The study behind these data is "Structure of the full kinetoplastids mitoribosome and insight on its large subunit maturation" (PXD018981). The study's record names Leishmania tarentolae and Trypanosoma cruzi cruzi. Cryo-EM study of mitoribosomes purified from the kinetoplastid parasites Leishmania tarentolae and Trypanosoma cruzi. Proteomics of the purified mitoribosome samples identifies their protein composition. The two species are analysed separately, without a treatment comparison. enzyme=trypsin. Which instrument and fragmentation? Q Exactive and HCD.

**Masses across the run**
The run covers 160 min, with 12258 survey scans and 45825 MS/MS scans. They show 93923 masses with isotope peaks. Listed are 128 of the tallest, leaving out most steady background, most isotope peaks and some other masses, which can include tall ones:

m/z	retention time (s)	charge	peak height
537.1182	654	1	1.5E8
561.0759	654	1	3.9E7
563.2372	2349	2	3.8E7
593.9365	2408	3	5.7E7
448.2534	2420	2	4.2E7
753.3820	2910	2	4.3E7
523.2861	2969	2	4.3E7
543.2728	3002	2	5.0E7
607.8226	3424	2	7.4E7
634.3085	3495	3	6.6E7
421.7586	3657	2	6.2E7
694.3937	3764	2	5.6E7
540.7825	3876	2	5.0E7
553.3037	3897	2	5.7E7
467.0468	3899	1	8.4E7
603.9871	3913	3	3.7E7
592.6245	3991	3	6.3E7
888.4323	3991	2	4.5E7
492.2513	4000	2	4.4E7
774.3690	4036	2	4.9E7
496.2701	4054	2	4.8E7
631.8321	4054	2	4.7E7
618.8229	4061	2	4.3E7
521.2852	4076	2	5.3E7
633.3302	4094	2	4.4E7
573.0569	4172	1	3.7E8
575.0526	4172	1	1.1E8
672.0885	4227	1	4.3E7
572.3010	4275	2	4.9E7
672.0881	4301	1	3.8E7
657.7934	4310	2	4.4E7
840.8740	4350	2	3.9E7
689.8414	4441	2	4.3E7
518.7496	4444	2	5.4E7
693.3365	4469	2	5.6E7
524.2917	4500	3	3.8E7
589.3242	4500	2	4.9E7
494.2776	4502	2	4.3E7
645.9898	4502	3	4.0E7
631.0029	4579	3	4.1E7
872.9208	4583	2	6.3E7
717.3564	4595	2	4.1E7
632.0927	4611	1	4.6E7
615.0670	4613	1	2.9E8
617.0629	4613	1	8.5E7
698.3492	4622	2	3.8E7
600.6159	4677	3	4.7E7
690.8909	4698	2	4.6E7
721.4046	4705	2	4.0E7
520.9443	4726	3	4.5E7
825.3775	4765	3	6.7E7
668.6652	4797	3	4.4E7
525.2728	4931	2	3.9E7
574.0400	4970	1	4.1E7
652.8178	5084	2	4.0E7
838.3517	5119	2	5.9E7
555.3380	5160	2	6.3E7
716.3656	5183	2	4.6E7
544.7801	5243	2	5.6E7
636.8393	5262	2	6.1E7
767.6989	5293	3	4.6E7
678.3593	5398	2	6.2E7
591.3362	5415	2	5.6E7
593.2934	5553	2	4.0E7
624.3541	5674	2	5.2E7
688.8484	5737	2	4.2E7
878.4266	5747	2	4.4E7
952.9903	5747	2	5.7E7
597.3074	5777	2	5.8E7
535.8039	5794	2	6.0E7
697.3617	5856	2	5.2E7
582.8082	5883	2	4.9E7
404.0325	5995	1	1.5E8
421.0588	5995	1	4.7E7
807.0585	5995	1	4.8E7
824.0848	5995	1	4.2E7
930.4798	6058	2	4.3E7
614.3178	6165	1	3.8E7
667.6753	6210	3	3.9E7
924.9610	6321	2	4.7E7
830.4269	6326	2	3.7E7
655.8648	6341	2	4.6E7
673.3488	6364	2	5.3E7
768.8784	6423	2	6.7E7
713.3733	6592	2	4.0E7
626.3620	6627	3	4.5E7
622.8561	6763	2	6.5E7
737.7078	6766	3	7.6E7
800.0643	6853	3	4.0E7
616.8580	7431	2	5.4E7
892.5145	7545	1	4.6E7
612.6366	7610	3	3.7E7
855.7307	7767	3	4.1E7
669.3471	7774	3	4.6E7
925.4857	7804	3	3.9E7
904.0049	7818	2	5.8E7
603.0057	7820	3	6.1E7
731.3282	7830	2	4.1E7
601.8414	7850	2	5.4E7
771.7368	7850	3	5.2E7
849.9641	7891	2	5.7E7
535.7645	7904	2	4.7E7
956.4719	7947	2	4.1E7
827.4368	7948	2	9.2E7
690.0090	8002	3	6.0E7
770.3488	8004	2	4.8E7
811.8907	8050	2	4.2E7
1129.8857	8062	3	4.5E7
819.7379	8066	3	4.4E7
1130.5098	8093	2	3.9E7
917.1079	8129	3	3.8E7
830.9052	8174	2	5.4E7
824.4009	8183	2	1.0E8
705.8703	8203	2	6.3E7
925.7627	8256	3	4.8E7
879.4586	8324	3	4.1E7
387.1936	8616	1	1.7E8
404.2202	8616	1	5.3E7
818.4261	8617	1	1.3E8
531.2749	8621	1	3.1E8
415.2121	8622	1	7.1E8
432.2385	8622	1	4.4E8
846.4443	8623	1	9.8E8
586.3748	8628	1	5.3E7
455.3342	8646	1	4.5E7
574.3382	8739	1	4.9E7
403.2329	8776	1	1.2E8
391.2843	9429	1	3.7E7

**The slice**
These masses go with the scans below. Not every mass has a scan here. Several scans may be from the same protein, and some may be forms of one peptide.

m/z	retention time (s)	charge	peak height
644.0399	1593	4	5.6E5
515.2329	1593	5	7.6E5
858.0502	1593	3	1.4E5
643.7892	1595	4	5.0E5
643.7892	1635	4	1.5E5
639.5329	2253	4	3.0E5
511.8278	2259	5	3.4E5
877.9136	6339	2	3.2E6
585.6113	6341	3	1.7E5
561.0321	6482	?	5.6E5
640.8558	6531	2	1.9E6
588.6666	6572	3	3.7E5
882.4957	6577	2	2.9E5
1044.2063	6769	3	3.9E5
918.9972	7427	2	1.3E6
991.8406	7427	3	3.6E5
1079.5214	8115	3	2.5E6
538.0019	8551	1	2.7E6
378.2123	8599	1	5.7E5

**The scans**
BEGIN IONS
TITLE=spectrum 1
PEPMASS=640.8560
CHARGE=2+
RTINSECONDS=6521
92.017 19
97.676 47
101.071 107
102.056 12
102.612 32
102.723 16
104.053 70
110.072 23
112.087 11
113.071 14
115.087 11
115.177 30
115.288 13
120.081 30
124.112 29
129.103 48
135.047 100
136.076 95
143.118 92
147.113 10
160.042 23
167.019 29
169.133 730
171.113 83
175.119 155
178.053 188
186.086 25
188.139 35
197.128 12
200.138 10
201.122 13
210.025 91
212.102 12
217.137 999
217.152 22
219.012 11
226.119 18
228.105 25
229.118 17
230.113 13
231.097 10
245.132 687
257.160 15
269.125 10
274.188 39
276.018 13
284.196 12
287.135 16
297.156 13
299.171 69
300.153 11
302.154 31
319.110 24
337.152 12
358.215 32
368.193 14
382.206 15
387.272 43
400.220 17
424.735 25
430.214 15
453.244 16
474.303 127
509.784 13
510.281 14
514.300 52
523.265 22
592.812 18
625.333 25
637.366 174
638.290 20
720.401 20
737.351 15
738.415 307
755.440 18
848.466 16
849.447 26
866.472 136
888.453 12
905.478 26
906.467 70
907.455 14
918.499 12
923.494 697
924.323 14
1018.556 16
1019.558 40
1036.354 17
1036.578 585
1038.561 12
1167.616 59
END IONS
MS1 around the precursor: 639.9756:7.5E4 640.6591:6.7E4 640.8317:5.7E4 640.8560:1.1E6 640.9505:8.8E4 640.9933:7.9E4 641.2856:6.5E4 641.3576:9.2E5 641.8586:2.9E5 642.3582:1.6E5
Peak assignments:
101.071  Imm-Q
104.053  Imm-M
112.087  Imm-R-NH3
136.076  Imm-Y
143.118  LG-CO internal
171.113  LG internal
175.119  y1
186.086  GQ internal
201.122  SL internal
212.102  QT-H2O internal
217.137  a2
230.113  QT internal
245.132  b2
257.160  y2-NH3
269.125  GQT-H2O internal
274.188  y2
287.135  GQT internal
299.171  LGQ internal
302.154  MLG internal
358.215  b3
387.272  y3
400.220  LGQT internal
424.735  y7-H2O²⁺
430.214  MLGQ internal
453.244  y8-H2O²⁺
474.303  y4
509.784  y9-H2O²⁺
510.281  y9-NH3²⁺
637.366  y5
720.401  y6-H2O
738.415  y6
848.466  y7-H2O
849.447  y7-NH3
866.472  y7
905.478  y8-H2O
906.467  y8-NH3
923.494  y8
1019.558  y9-NH3
1036.578  y9
1167.616  y10
Likeliest peptide: LMLGQTYSLVR
Confidence: firm, 99%
From: EngB-type G domain-containing protein (LtaPh_2206751, A0A640KFP8)

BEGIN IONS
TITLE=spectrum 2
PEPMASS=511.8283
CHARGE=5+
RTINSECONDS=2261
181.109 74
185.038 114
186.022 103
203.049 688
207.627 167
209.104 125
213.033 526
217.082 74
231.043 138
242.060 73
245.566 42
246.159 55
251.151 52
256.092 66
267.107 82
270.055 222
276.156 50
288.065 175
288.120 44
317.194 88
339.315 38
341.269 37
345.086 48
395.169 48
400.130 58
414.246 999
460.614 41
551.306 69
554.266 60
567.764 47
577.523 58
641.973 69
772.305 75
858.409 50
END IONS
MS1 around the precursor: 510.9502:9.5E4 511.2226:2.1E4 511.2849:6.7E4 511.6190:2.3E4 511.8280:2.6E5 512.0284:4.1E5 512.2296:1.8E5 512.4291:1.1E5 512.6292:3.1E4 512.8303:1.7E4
Peak assignments:
181.109  AH-CO internal
203.049  a2
207.627  y4²⁺
209.104  AH internal
213.033  b2-H2O
217.082  TD internal
231.043  b2
246.159  y2
267.107  HE internal
270.055  b3-H2O
276.156  y5²⁺
288.065  b3
288.120  TDA internal
317.194  y3
345.086  b4
395.169  DAAH internal
414.246  y4
551.306  y5
641.973  y18³⁺
858.409  y16²⁺
Likeliest peptide: C[+39.9949]SGGTDAAHESAAPERSEHAHPAAR
Confidence: tentative, 40%
From: EngB-type G domain-containing protein (LtaPh_2206751, A0A640KFP8), if the peptide is right

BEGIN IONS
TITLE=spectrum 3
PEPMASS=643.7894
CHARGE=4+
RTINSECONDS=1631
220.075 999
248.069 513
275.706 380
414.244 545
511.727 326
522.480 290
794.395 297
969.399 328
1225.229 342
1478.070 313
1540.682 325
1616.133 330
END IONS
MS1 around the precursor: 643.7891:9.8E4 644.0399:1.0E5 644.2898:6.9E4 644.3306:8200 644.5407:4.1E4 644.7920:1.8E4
Peak assignments:
220.075  a2
248.069  b2
414.244  y4
Likeliest peptide: C[+57.0215]SGGTDAAHESAAPERSEHAHPAAR
Confidence: tentative, 60%
From: EngB-type G domain-containing protein (LtaPh_2206751, A0A640KFP8), if the peptide is right

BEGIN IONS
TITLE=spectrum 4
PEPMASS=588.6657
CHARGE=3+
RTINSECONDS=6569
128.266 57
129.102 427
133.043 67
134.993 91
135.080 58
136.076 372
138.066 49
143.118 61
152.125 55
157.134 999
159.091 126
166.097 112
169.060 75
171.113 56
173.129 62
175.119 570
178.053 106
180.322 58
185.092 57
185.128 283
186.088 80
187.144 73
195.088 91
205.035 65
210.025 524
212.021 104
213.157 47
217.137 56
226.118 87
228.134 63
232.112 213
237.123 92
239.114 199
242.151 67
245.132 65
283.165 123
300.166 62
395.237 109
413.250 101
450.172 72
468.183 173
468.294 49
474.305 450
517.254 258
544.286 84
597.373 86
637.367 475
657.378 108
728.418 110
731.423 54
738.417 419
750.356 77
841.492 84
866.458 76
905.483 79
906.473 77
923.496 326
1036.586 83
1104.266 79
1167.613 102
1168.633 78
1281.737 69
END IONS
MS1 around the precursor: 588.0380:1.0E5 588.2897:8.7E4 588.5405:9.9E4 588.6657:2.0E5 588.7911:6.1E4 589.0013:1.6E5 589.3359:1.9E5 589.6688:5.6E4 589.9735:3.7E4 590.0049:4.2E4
Relative to scan 1, this peptide measures about 483.28 Da heavier. Recurring here: that scan's y1, y4, y5, y6, y8, y9 and y10. Shifted by that mass: that scan's b2 to 728.418 (b7 here), b3 to 841.492 (b8 here).
Peak assignments:
136.076  Imm-Y
143.118  LG-CO internal
157.134  a2
171.113  LG internal
175.119  y1
185.128  b2
186.088  GQ internal
217.137  LM-CO internal
242.151  b3
245.132  LM internal
300.166  GNK internal
413.250  LGNK internal
474.305  y4
597.373  b6
637.367  y5
728.418  b7
738.417  y6
841.492  b8
905.483  y8-H2O
906.473  y8-NH3
923.496  y8
1036.586  y9
1167.613  y10
Likeliest peptide: ALGNKLMLGQTYSLVR
Confidence: firm, 99%
From: EngB-type G domain-containing protein (LtaPh_2206751, A0A640KFP8)

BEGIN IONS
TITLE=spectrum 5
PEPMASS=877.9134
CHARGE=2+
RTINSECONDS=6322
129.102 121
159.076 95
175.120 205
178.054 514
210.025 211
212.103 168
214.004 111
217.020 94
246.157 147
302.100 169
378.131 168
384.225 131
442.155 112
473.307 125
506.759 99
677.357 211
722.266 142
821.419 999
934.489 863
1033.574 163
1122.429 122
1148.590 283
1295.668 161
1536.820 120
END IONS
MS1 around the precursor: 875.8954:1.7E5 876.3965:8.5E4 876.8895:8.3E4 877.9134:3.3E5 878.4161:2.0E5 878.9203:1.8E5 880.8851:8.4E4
Peak assignments:
159.076  b2
175.120  y1
212.103  b3-H2O
302.100  ADD internal
378.131  DDF internal
442.155  b5-H2O
677.357  y7
722.266  b7
821.419  y9
934.489  y10
1033.574  y11
1148.590  y12
1295.668  y13
Likeliest peptide: ASADDFDVIGSSVSTAGR
Confidence: good, 90%
From: EngB-type G domain-containing protein (LtaPh_2206751, A0A640KFP8)

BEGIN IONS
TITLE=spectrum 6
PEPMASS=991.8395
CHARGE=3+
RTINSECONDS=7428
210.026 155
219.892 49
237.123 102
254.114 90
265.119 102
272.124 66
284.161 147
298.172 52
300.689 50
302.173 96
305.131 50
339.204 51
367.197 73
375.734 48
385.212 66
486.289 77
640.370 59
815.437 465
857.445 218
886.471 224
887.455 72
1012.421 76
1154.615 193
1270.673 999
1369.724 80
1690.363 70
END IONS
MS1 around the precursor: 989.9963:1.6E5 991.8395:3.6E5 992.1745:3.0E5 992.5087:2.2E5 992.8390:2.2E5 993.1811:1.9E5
Peak assignments:
254.114  PSS-H2O internal
272.124  PSS internal
284.161  b3-H2O
302.173  b3
339.204  AAVP internal
486.289  b5
640.370  b7-H2O
815.437  y8
857.445  y18²⁺
886.471  y9
1270.673  y13
1369.724  y14
Likeliest peptide: STLLATAQESEETTAAVPSSLAPVSANTAR
Confidence: tentative, 60%
From: EngB-type G domain-containing protein (LtaPh_2206751, A0A640KFP8), if the peptide is right

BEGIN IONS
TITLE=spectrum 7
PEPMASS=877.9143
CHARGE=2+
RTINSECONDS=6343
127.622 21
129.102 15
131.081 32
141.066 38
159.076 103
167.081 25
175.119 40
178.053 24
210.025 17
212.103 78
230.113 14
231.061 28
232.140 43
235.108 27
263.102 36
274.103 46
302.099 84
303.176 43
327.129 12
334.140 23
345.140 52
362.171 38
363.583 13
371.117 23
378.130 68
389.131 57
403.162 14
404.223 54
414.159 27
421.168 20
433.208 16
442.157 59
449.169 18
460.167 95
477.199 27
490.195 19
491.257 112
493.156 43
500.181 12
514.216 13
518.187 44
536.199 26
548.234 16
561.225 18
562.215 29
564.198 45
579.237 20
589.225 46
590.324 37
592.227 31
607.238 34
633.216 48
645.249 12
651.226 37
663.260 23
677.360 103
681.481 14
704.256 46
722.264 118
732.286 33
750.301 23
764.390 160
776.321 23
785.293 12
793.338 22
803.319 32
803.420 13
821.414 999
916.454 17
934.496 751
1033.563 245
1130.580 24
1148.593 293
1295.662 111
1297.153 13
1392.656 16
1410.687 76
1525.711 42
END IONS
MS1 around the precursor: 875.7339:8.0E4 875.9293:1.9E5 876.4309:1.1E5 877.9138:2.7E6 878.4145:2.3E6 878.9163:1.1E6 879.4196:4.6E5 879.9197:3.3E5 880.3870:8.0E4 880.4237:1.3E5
Same precursor as scan 5 and at about the same time. The peaks in common include that scan's b7, y1, y7, y9, y10, y11, y12 and y13.
Peak assignments:
131.081  a2
141.066  b2-H2O
159.076  b2
175.119  y1
212.103  b3-H2O
230.113  b3
231.061  DD internal
232.140  y2
235.108  DF-CO internal
263.102  DF internal
274.103  SAD internal
302.099  ADD internal
303.176  y3
327.129  b4-H2O
345.140  b4
362.171  FDV internal
378.130  DDF internal
389.131  SADD internal
404.223  y4
442.157  b5-H2O
449.169  ADDF internal
460.167  b5
477.199  DFDV internal
491.257  y5
493.156  DDFD internal
579.237  a6
589.225  b6-H2O
590.324  y6
607.238  b6
677.360  y7
704.256  b7-H2O
722.264  b7
764.390  y8
803.319  b8-H2O
821.414  y9
934.496  y10
1033.563  y11
1130.580  y12-H2O
1148.593  y12
1295.662  y13
1410.687  y14
1525.711  y15
Likeliest peptide: ASADDFDVIGSSVSTAGR
Confidence: firm, 99%
From: EngB-type G domain-containing protein (LtaPh_2206751, A0A640KFP8)

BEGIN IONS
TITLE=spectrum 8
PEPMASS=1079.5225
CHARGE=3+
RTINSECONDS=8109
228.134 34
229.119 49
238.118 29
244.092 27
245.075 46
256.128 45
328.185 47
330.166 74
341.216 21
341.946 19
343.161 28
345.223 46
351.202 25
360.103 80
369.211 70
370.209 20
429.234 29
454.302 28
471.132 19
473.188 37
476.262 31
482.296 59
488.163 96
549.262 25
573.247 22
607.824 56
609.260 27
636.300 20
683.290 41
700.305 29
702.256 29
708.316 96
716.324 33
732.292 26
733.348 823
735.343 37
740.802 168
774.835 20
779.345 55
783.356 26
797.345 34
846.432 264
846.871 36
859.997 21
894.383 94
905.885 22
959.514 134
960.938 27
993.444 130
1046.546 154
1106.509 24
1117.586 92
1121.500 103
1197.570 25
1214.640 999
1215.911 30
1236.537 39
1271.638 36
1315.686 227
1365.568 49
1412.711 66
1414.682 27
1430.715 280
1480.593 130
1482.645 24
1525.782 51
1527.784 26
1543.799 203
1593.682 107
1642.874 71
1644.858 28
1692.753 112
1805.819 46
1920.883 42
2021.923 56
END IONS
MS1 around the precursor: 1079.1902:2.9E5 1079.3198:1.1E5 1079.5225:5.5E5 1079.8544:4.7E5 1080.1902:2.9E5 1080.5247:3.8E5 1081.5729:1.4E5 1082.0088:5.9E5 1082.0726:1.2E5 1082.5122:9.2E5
Peak assignments:
228.134  VQ internal
229.119  DI internal
238.118  PAS-H2O internal
244.092  QD internal
245.075  DE internal
256.128  PAS internal
328.185  DIV internal
330.166  LDT internal
343.161  DVQ internal
345.223  y3
360.103  DED internal
369.211  PASL internal
429.234  VLDT internal
473.188  DEDI internal
476.262  y4
482.296  PASLL internal
488.163  QDED internal
607.824  y11²⁺
636.300  y5
683.290  b13²⁺
708.316  b7
716.324  y6-NH3
732.292  b14-NH3²⁺
733.348  y6
740.802  b14²⁺
779.345  b8
797.345  b15²⁺
846.432  y7
846.871  b16²⁺
894.383  b9
959.514  y8
960.938  b18²⁺
993.444  b10
1046.546  y9
1117.586  y10
1121.500  b11
1214.640  y11
1236.537  b12
1315.686  y12
1365.568  b13
1412.711  y13-H2O
1430.715  y13
1480.593  b14
1525.782  y14-H2O
1543.799  y14
1593.682  b15
1642.874  y15
1692.753  b16
1805.819  b17
1920.883  b18
2021.923  b19
Likeliest peptide: GPMGEHVADVQDEDIVLDTPASLLPC[+57.0215]MAVR picked at isotope +1
Confidence: firm, 99%
From: EngB-type G domain-containing protein (LtaPh_2206751, A0A640KFP8)

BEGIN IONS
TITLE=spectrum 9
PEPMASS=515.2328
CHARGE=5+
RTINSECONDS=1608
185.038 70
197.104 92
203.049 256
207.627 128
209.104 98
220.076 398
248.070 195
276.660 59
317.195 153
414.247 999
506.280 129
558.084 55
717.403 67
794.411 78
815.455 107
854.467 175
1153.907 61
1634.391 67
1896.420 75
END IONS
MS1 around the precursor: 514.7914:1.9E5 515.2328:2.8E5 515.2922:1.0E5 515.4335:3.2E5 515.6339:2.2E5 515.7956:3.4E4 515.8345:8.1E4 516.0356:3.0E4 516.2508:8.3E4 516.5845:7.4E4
Peak assignments:
207.627  y4²⁺
209.104  AH internal
220.076  a2
248.070  b2
317.195  y3
414.247  y4
Likeliest peptide: C[+57.0215]SGGTDAAHESAAPERSEHAHPAAR
Confidence: tentative, 60%
From: EngB-type G domain-containing protein (LtaPh_2206751, A0A640KFP8), if the peptide is right

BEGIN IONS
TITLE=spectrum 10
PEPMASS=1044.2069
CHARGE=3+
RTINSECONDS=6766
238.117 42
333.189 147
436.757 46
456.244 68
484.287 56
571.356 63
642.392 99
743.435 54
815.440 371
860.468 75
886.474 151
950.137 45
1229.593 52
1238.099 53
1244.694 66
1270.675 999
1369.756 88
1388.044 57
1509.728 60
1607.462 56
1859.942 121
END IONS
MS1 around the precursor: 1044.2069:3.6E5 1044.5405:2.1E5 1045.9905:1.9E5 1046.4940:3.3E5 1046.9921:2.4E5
Peak assignments:
456.244  PSSLA internal
571.356  b5
642.392  b6
743.435  b7
815.440  y8
886.474  y9
1270.675  y13
1369.756  y14
1859.942  b18
Likeliest peptide: RSTLLATAQESEETTAAVPSSLAPVSANTAR picked at isotope +1
Confidence: tentative, 60%
From: EngB-type G domain-containing protein (LtaPh_2206751, A0A640KFP8), if the peptide is right

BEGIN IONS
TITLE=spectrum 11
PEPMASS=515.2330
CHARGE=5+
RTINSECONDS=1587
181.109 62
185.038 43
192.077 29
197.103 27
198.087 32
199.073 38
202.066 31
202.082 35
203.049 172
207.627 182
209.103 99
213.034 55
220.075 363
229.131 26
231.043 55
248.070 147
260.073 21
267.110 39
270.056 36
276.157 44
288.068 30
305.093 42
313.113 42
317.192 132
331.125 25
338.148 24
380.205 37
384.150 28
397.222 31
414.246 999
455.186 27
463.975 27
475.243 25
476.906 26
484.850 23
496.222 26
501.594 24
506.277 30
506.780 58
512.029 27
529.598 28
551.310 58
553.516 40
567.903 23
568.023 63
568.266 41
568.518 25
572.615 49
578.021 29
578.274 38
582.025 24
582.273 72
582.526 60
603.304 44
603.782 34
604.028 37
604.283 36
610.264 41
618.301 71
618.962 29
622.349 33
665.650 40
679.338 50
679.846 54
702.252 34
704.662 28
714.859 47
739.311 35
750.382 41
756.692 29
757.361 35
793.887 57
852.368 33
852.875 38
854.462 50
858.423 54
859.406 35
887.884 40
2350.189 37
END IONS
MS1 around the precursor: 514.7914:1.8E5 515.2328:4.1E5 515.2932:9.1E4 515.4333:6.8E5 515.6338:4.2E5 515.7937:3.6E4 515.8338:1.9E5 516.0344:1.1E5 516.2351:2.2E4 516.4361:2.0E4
Peak assignments:
181.109  AH-CO internal
202.082  SGG internal
207.627  y4²⁺
209.103  AH internal
220.075  a2
229.131  y2-NH3
248.070  b2
267.110  HE internal
276.157  y5²⁺
305.093  b3
317.192  y3
331.125  GGTD internal
338.148  AHE internal
380.205  y7²⁺
397.222  y4-NH3
414.246  y4
476.906  y13³⁺
529.598  y15³⁺
551.310  y5
572.615  y16³⁺
618.301  y17³⁺
622.349  y6
665.650  y19³⁺
679.338  y12²⁺
679.846  y12²⁺ isotope
702.252  b8-H2O
714.859  y13²⁺
750.382  y14²⁺
756.692  y22³⁺
793.887  y15²⁺
858.423  y16²⁺
Likeliest peptide: C[+57.0215]SGGTDAAHESAAPERSEHAHPAAR
Confidence: firm, 99%
From: EngB-type G domain-containing protein (LtaPh_2206751, A0A640KFP8)

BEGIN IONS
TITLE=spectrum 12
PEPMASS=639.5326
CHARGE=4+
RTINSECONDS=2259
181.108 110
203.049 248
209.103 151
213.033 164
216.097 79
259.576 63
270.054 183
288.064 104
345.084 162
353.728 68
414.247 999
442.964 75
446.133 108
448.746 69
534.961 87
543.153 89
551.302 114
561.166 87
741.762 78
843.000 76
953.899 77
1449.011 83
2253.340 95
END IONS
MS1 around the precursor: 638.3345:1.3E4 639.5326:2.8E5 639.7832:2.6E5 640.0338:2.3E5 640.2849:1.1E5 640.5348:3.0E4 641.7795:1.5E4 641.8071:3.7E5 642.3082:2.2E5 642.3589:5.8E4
Peak assignments:
181.108  AH-CO internal
203.049  a2
209.103  AH internal
213.033  b2-H2O
216.097  GGT internal
270.054  b3-H2O
288.064  b3
345.084  b4
414.247  y4
446.133  b5
543.153  b6-H2O
551.302  y5
561.166  b6
Likeliest peptide: C[+39.9949]SGGTDAAHESAAPERSEHAHPAAR
Confidence: tentative, 40%
From: EngB-type G domain-containing protein (LtaPh_2206751, A0A640KFP8), if the peptide is right

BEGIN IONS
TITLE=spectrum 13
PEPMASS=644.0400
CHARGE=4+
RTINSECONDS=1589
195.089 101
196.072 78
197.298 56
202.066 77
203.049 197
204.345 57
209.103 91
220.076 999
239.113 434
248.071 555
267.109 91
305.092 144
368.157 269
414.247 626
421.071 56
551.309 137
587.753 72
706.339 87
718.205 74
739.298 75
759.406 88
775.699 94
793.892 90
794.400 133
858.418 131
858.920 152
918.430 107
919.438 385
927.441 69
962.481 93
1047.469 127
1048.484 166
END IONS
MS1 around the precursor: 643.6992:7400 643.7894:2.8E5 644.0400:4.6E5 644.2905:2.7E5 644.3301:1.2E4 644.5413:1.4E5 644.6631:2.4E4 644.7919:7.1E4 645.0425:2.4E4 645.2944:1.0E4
Peak assignments:
209.103  AH internal
220.076  a2
239.113  HE-CO internal
248.071  b2
267.109  HE internal
305.092  b3
414.247  y4
551.309  y5
706.339  y13-NH3²⁺
759.406  y7
775.699  y23³⁺
793.892  y15²⁺
794.400  y15²⁺ isotope
858.418  y16²⁺
858.920  y16²⁺ isotope
918.430  y17-NH3²⁺
Likeliest peptide: C[+57.0215]SGGTDAAHESAAPERSEHAHPAAR picked at isotope +1
Confidence: good, 90%
From: EngB-type G domain-containing protein (LtaPh_2206751, A0A640KFP8)

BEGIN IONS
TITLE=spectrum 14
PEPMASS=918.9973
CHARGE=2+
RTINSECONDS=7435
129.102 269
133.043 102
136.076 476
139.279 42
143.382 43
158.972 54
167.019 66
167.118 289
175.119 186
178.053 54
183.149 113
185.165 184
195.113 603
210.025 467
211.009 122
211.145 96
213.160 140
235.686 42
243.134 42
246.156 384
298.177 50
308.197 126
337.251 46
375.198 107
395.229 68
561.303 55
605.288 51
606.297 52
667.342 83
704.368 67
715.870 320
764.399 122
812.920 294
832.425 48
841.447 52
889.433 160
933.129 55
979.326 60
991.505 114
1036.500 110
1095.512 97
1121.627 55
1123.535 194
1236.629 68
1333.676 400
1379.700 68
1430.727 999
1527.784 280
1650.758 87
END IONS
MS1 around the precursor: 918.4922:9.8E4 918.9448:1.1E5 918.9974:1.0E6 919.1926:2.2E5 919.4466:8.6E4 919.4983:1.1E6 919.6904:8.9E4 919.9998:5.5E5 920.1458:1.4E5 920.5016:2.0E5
Peak assignments:
167.118  PP-CO internal
175.119  y1
183.149  PL-CO internal
185.165  a2
195.113  PP internal
211.145  PL internal
213.160  b2
246.156  y2
298.177  PLS internal
308.197  PPL internal
375.198  y3
395.229  PPLS internal
605.288  y5
667.342  y12²⁺
704.368  y6
715.870  y13²⁺
764.399  y14²⁺
812.920  y15²⁺
832.425  y7
889.433  y8
1036.500  y9
1123.535  y10
1236.629  y11
1333.676  y12
1430.727  y13
1527.784  y14
Likeliest peptide: LVPPPPLSFGQVTEEAR
Confidence: firm, 99%
From: EngB-type G domain-containing protein (LtaPh_2206751, A0A640KFP8)

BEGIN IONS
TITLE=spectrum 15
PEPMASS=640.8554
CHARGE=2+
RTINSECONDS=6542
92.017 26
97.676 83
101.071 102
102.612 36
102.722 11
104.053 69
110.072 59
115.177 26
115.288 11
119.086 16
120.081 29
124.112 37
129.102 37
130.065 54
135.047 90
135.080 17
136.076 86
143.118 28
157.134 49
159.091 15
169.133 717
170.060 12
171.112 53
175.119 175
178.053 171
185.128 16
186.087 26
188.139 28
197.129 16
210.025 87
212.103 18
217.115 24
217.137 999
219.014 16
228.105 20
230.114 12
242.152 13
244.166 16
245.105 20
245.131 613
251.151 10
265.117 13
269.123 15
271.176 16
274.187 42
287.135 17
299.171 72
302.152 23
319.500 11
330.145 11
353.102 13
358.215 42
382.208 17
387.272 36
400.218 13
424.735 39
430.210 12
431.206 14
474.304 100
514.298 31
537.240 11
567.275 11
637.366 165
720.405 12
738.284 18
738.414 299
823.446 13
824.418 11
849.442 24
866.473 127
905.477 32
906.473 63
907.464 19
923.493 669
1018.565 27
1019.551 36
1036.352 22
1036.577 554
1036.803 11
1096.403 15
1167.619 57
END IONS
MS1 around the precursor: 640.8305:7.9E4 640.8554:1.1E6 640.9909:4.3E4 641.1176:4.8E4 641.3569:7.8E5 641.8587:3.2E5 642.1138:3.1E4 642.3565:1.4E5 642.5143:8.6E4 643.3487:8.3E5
The same precursor as scan 1 and at about the same time. Shared peaks include scan 1's y3, y4, y5, y6, y7, y8, y9 and y10.
Peak assignments:
101.071  Imm-Q
104.053  Imm-M
136.076  Imm-Y
143.118  LG-CO internal
171.112  LG internal
175.119  y1
186.087  GQ internal
212.103  QT-H2O internal
217.137  a2
230.114  QT internal
245.131  b2
265.117  TY internal
269.123  GQT-H2O internal
274.187  y2
287.135  GQT internal
299.171  LGQ internal
302.152  MLG internal
358.215  b3
387.272  y3
400.218  LGQT internal
424.735  y7-H2O²⁺
430.210  MLGQ internal
474.304  y4
637.366  y5
720.405  y6-H2O
738.414  y6
849.442  y7-NH3
866.473  y7
905.477  y8-H2O
906.473  y8-NH3
923.493  y8
1018.565  y9-H2O
1019.551  y9-NH3
1036.577  y9
1167.619  y10
Likeliest peptide: LMLGQTYSLVR
Confidence: firm, 99%
From: EngB-type G domain-containing protein (LtaPh_2206751, A0A640KFP8)

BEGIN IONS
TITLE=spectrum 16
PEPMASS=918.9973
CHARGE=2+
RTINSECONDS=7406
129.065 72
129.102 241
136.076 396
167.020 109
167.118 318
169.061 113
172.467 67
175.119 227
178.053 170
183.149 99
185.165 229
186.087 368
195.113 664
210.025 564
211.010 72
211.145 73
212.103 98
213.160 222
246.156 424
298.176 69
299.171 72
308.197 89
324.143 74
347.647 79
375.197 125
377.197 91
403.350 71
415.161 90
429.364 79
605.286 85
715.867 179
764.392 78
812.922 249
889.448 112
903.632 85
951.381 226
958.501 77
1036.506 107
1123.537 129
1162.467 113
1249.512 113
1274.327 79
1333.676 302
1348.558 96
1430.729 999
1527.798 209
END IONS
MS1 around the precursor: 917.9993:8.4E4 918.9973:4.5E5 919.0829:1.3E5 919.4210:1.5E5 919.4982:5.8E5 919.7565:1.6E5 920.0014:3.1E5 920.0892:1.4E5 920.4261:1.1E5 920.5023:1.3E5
Same precursor as scan 14 and at about the same time. The peaks in common include that scan's y5, y9, y10, y12, y13, y13²⁺, y14²⁺ and y15²⁺.
Peak assignments:
167.118  PP-CO internal
175.119  y1
183.149  PL-CO internal
185.165  a2
186.087  GQ internal
195.113  PP internal
211.145  PL internal
213.160  b2
246.156  y2
298.176  PLS internal
308.197  PPL internal
375.197  y3
605.286  y5
715.867  y13²⁺
764.392  y14²⁺
812.922  y15²⁺
1036.506  y9
1123.537  y10
1333.676  y12
1430.729  y13
Likeliest peptide: LVPPPPLSFGQVTEEAR
Confidence: firm, 99%
From: EngB-type G domain-containing protein (LtaPh_2206751, A0A640KFP8)

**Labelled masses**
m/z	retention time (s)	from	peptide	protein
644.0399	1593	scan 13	C[+57.0215]SGGTDAAHESAAPERSEHAHPAAR picked at isotope +1	EngB-type G domain-containing protein (A0A640KFP8)
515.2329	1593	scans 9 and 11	C[+57.0215]SGGTDAAHESAAPERSEHAHPAAR	EngB-type G domain-containing protein (A0A640KFP8)
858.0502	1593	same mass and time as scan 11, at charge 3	C[+57.0215]SGGTDAAHESAAPERSEHAHPAAR	EngB-type G domain-containing protein (A0A640KFP8)
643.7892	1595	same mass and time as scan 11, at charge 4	C[+57.0215]SGGTDAAHESAAPERSEHAHPAAR	EngB-type G domain-containing protein (A0A640KFP8)
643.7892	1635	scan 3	C[+57.0215]SGGTDAAHESAAPERSEHAHPAAR (uncertain)	EngB-type G domain-containing protein (A0A640KFP8), if the peptide is right
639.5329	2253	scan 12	C[+39.9949]SGGTDAAHESAAPERSEHAHPAAR (only a guess)	EngB-type G domain-containing protein (A0A640KFP8), if the peptide is right
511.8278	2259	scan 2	C[+39.9949]SGGTDAAHESAAPERSEHAHPAAR (only a guess)	EngB-type G domain-containing protein (A0A640KFP8), if the peptide is right
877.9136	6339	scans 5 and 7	ASADDFDVIGSSVSTAGR	EngB-type G domain-containing protein (A0A640KFP8)
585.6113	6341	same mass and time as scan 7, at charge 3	ASADDFDVIGSSVSTAGR	EngB-type G domain-containing protein (A0A640KFP8)
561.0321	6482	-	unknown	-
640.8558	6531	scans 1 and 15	LMLGQTYSLVR	EngB-type G domain-containing protein (A0A640KFP8)
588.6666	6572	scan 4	ALGNKLMLGQTYSLVR	EngB-type G domain-containing protein (A0A640KFP8)
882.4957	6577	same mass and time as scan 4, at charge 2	ALGNKLMLGQTYSLVR	EngB-type G domain-containing protein (A0A640KFP8)
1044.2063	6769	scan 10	RSTLLATAQESEETTAAVPSSLAPVSANTAR picked at isotope +1 (uncertain)	EngB-type G domain-containing protein (A0A640KFP8), if the peptide is right
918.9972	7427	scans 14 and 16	LVPPPPLSFGQVTEEAR	EngB-type G domain-containing protein (A0A640KFP8)
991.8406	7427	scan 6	STLLATAQESEETTAAVPSSLAPVSANTAR (uncertain)	EngB-type G domain-containing protein (A0A640KFP8), if the peptide is right
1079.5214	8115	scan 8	GPMGEHVADVQDEDIVLDTPASLLPC[+57.0215]MAVR picked at isotope +1	EngB-type G domain-containing protein (A0A640KFP8)
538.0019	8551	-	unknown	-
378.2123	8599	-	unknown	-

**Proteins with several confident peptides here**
- Scans 1, 4, 5, 7, 8, 11, 13, 14, 15 and 16: 6 peptides of EngB-type G domain-containing protein (LtaPh_2206751, A0A640KFP8). These scans cover residues 174-203, 222-246, 292-324 and 330-347 of its 1155 residues. Scans 2, 3, 6, 9, 10 and 12 may belong here too.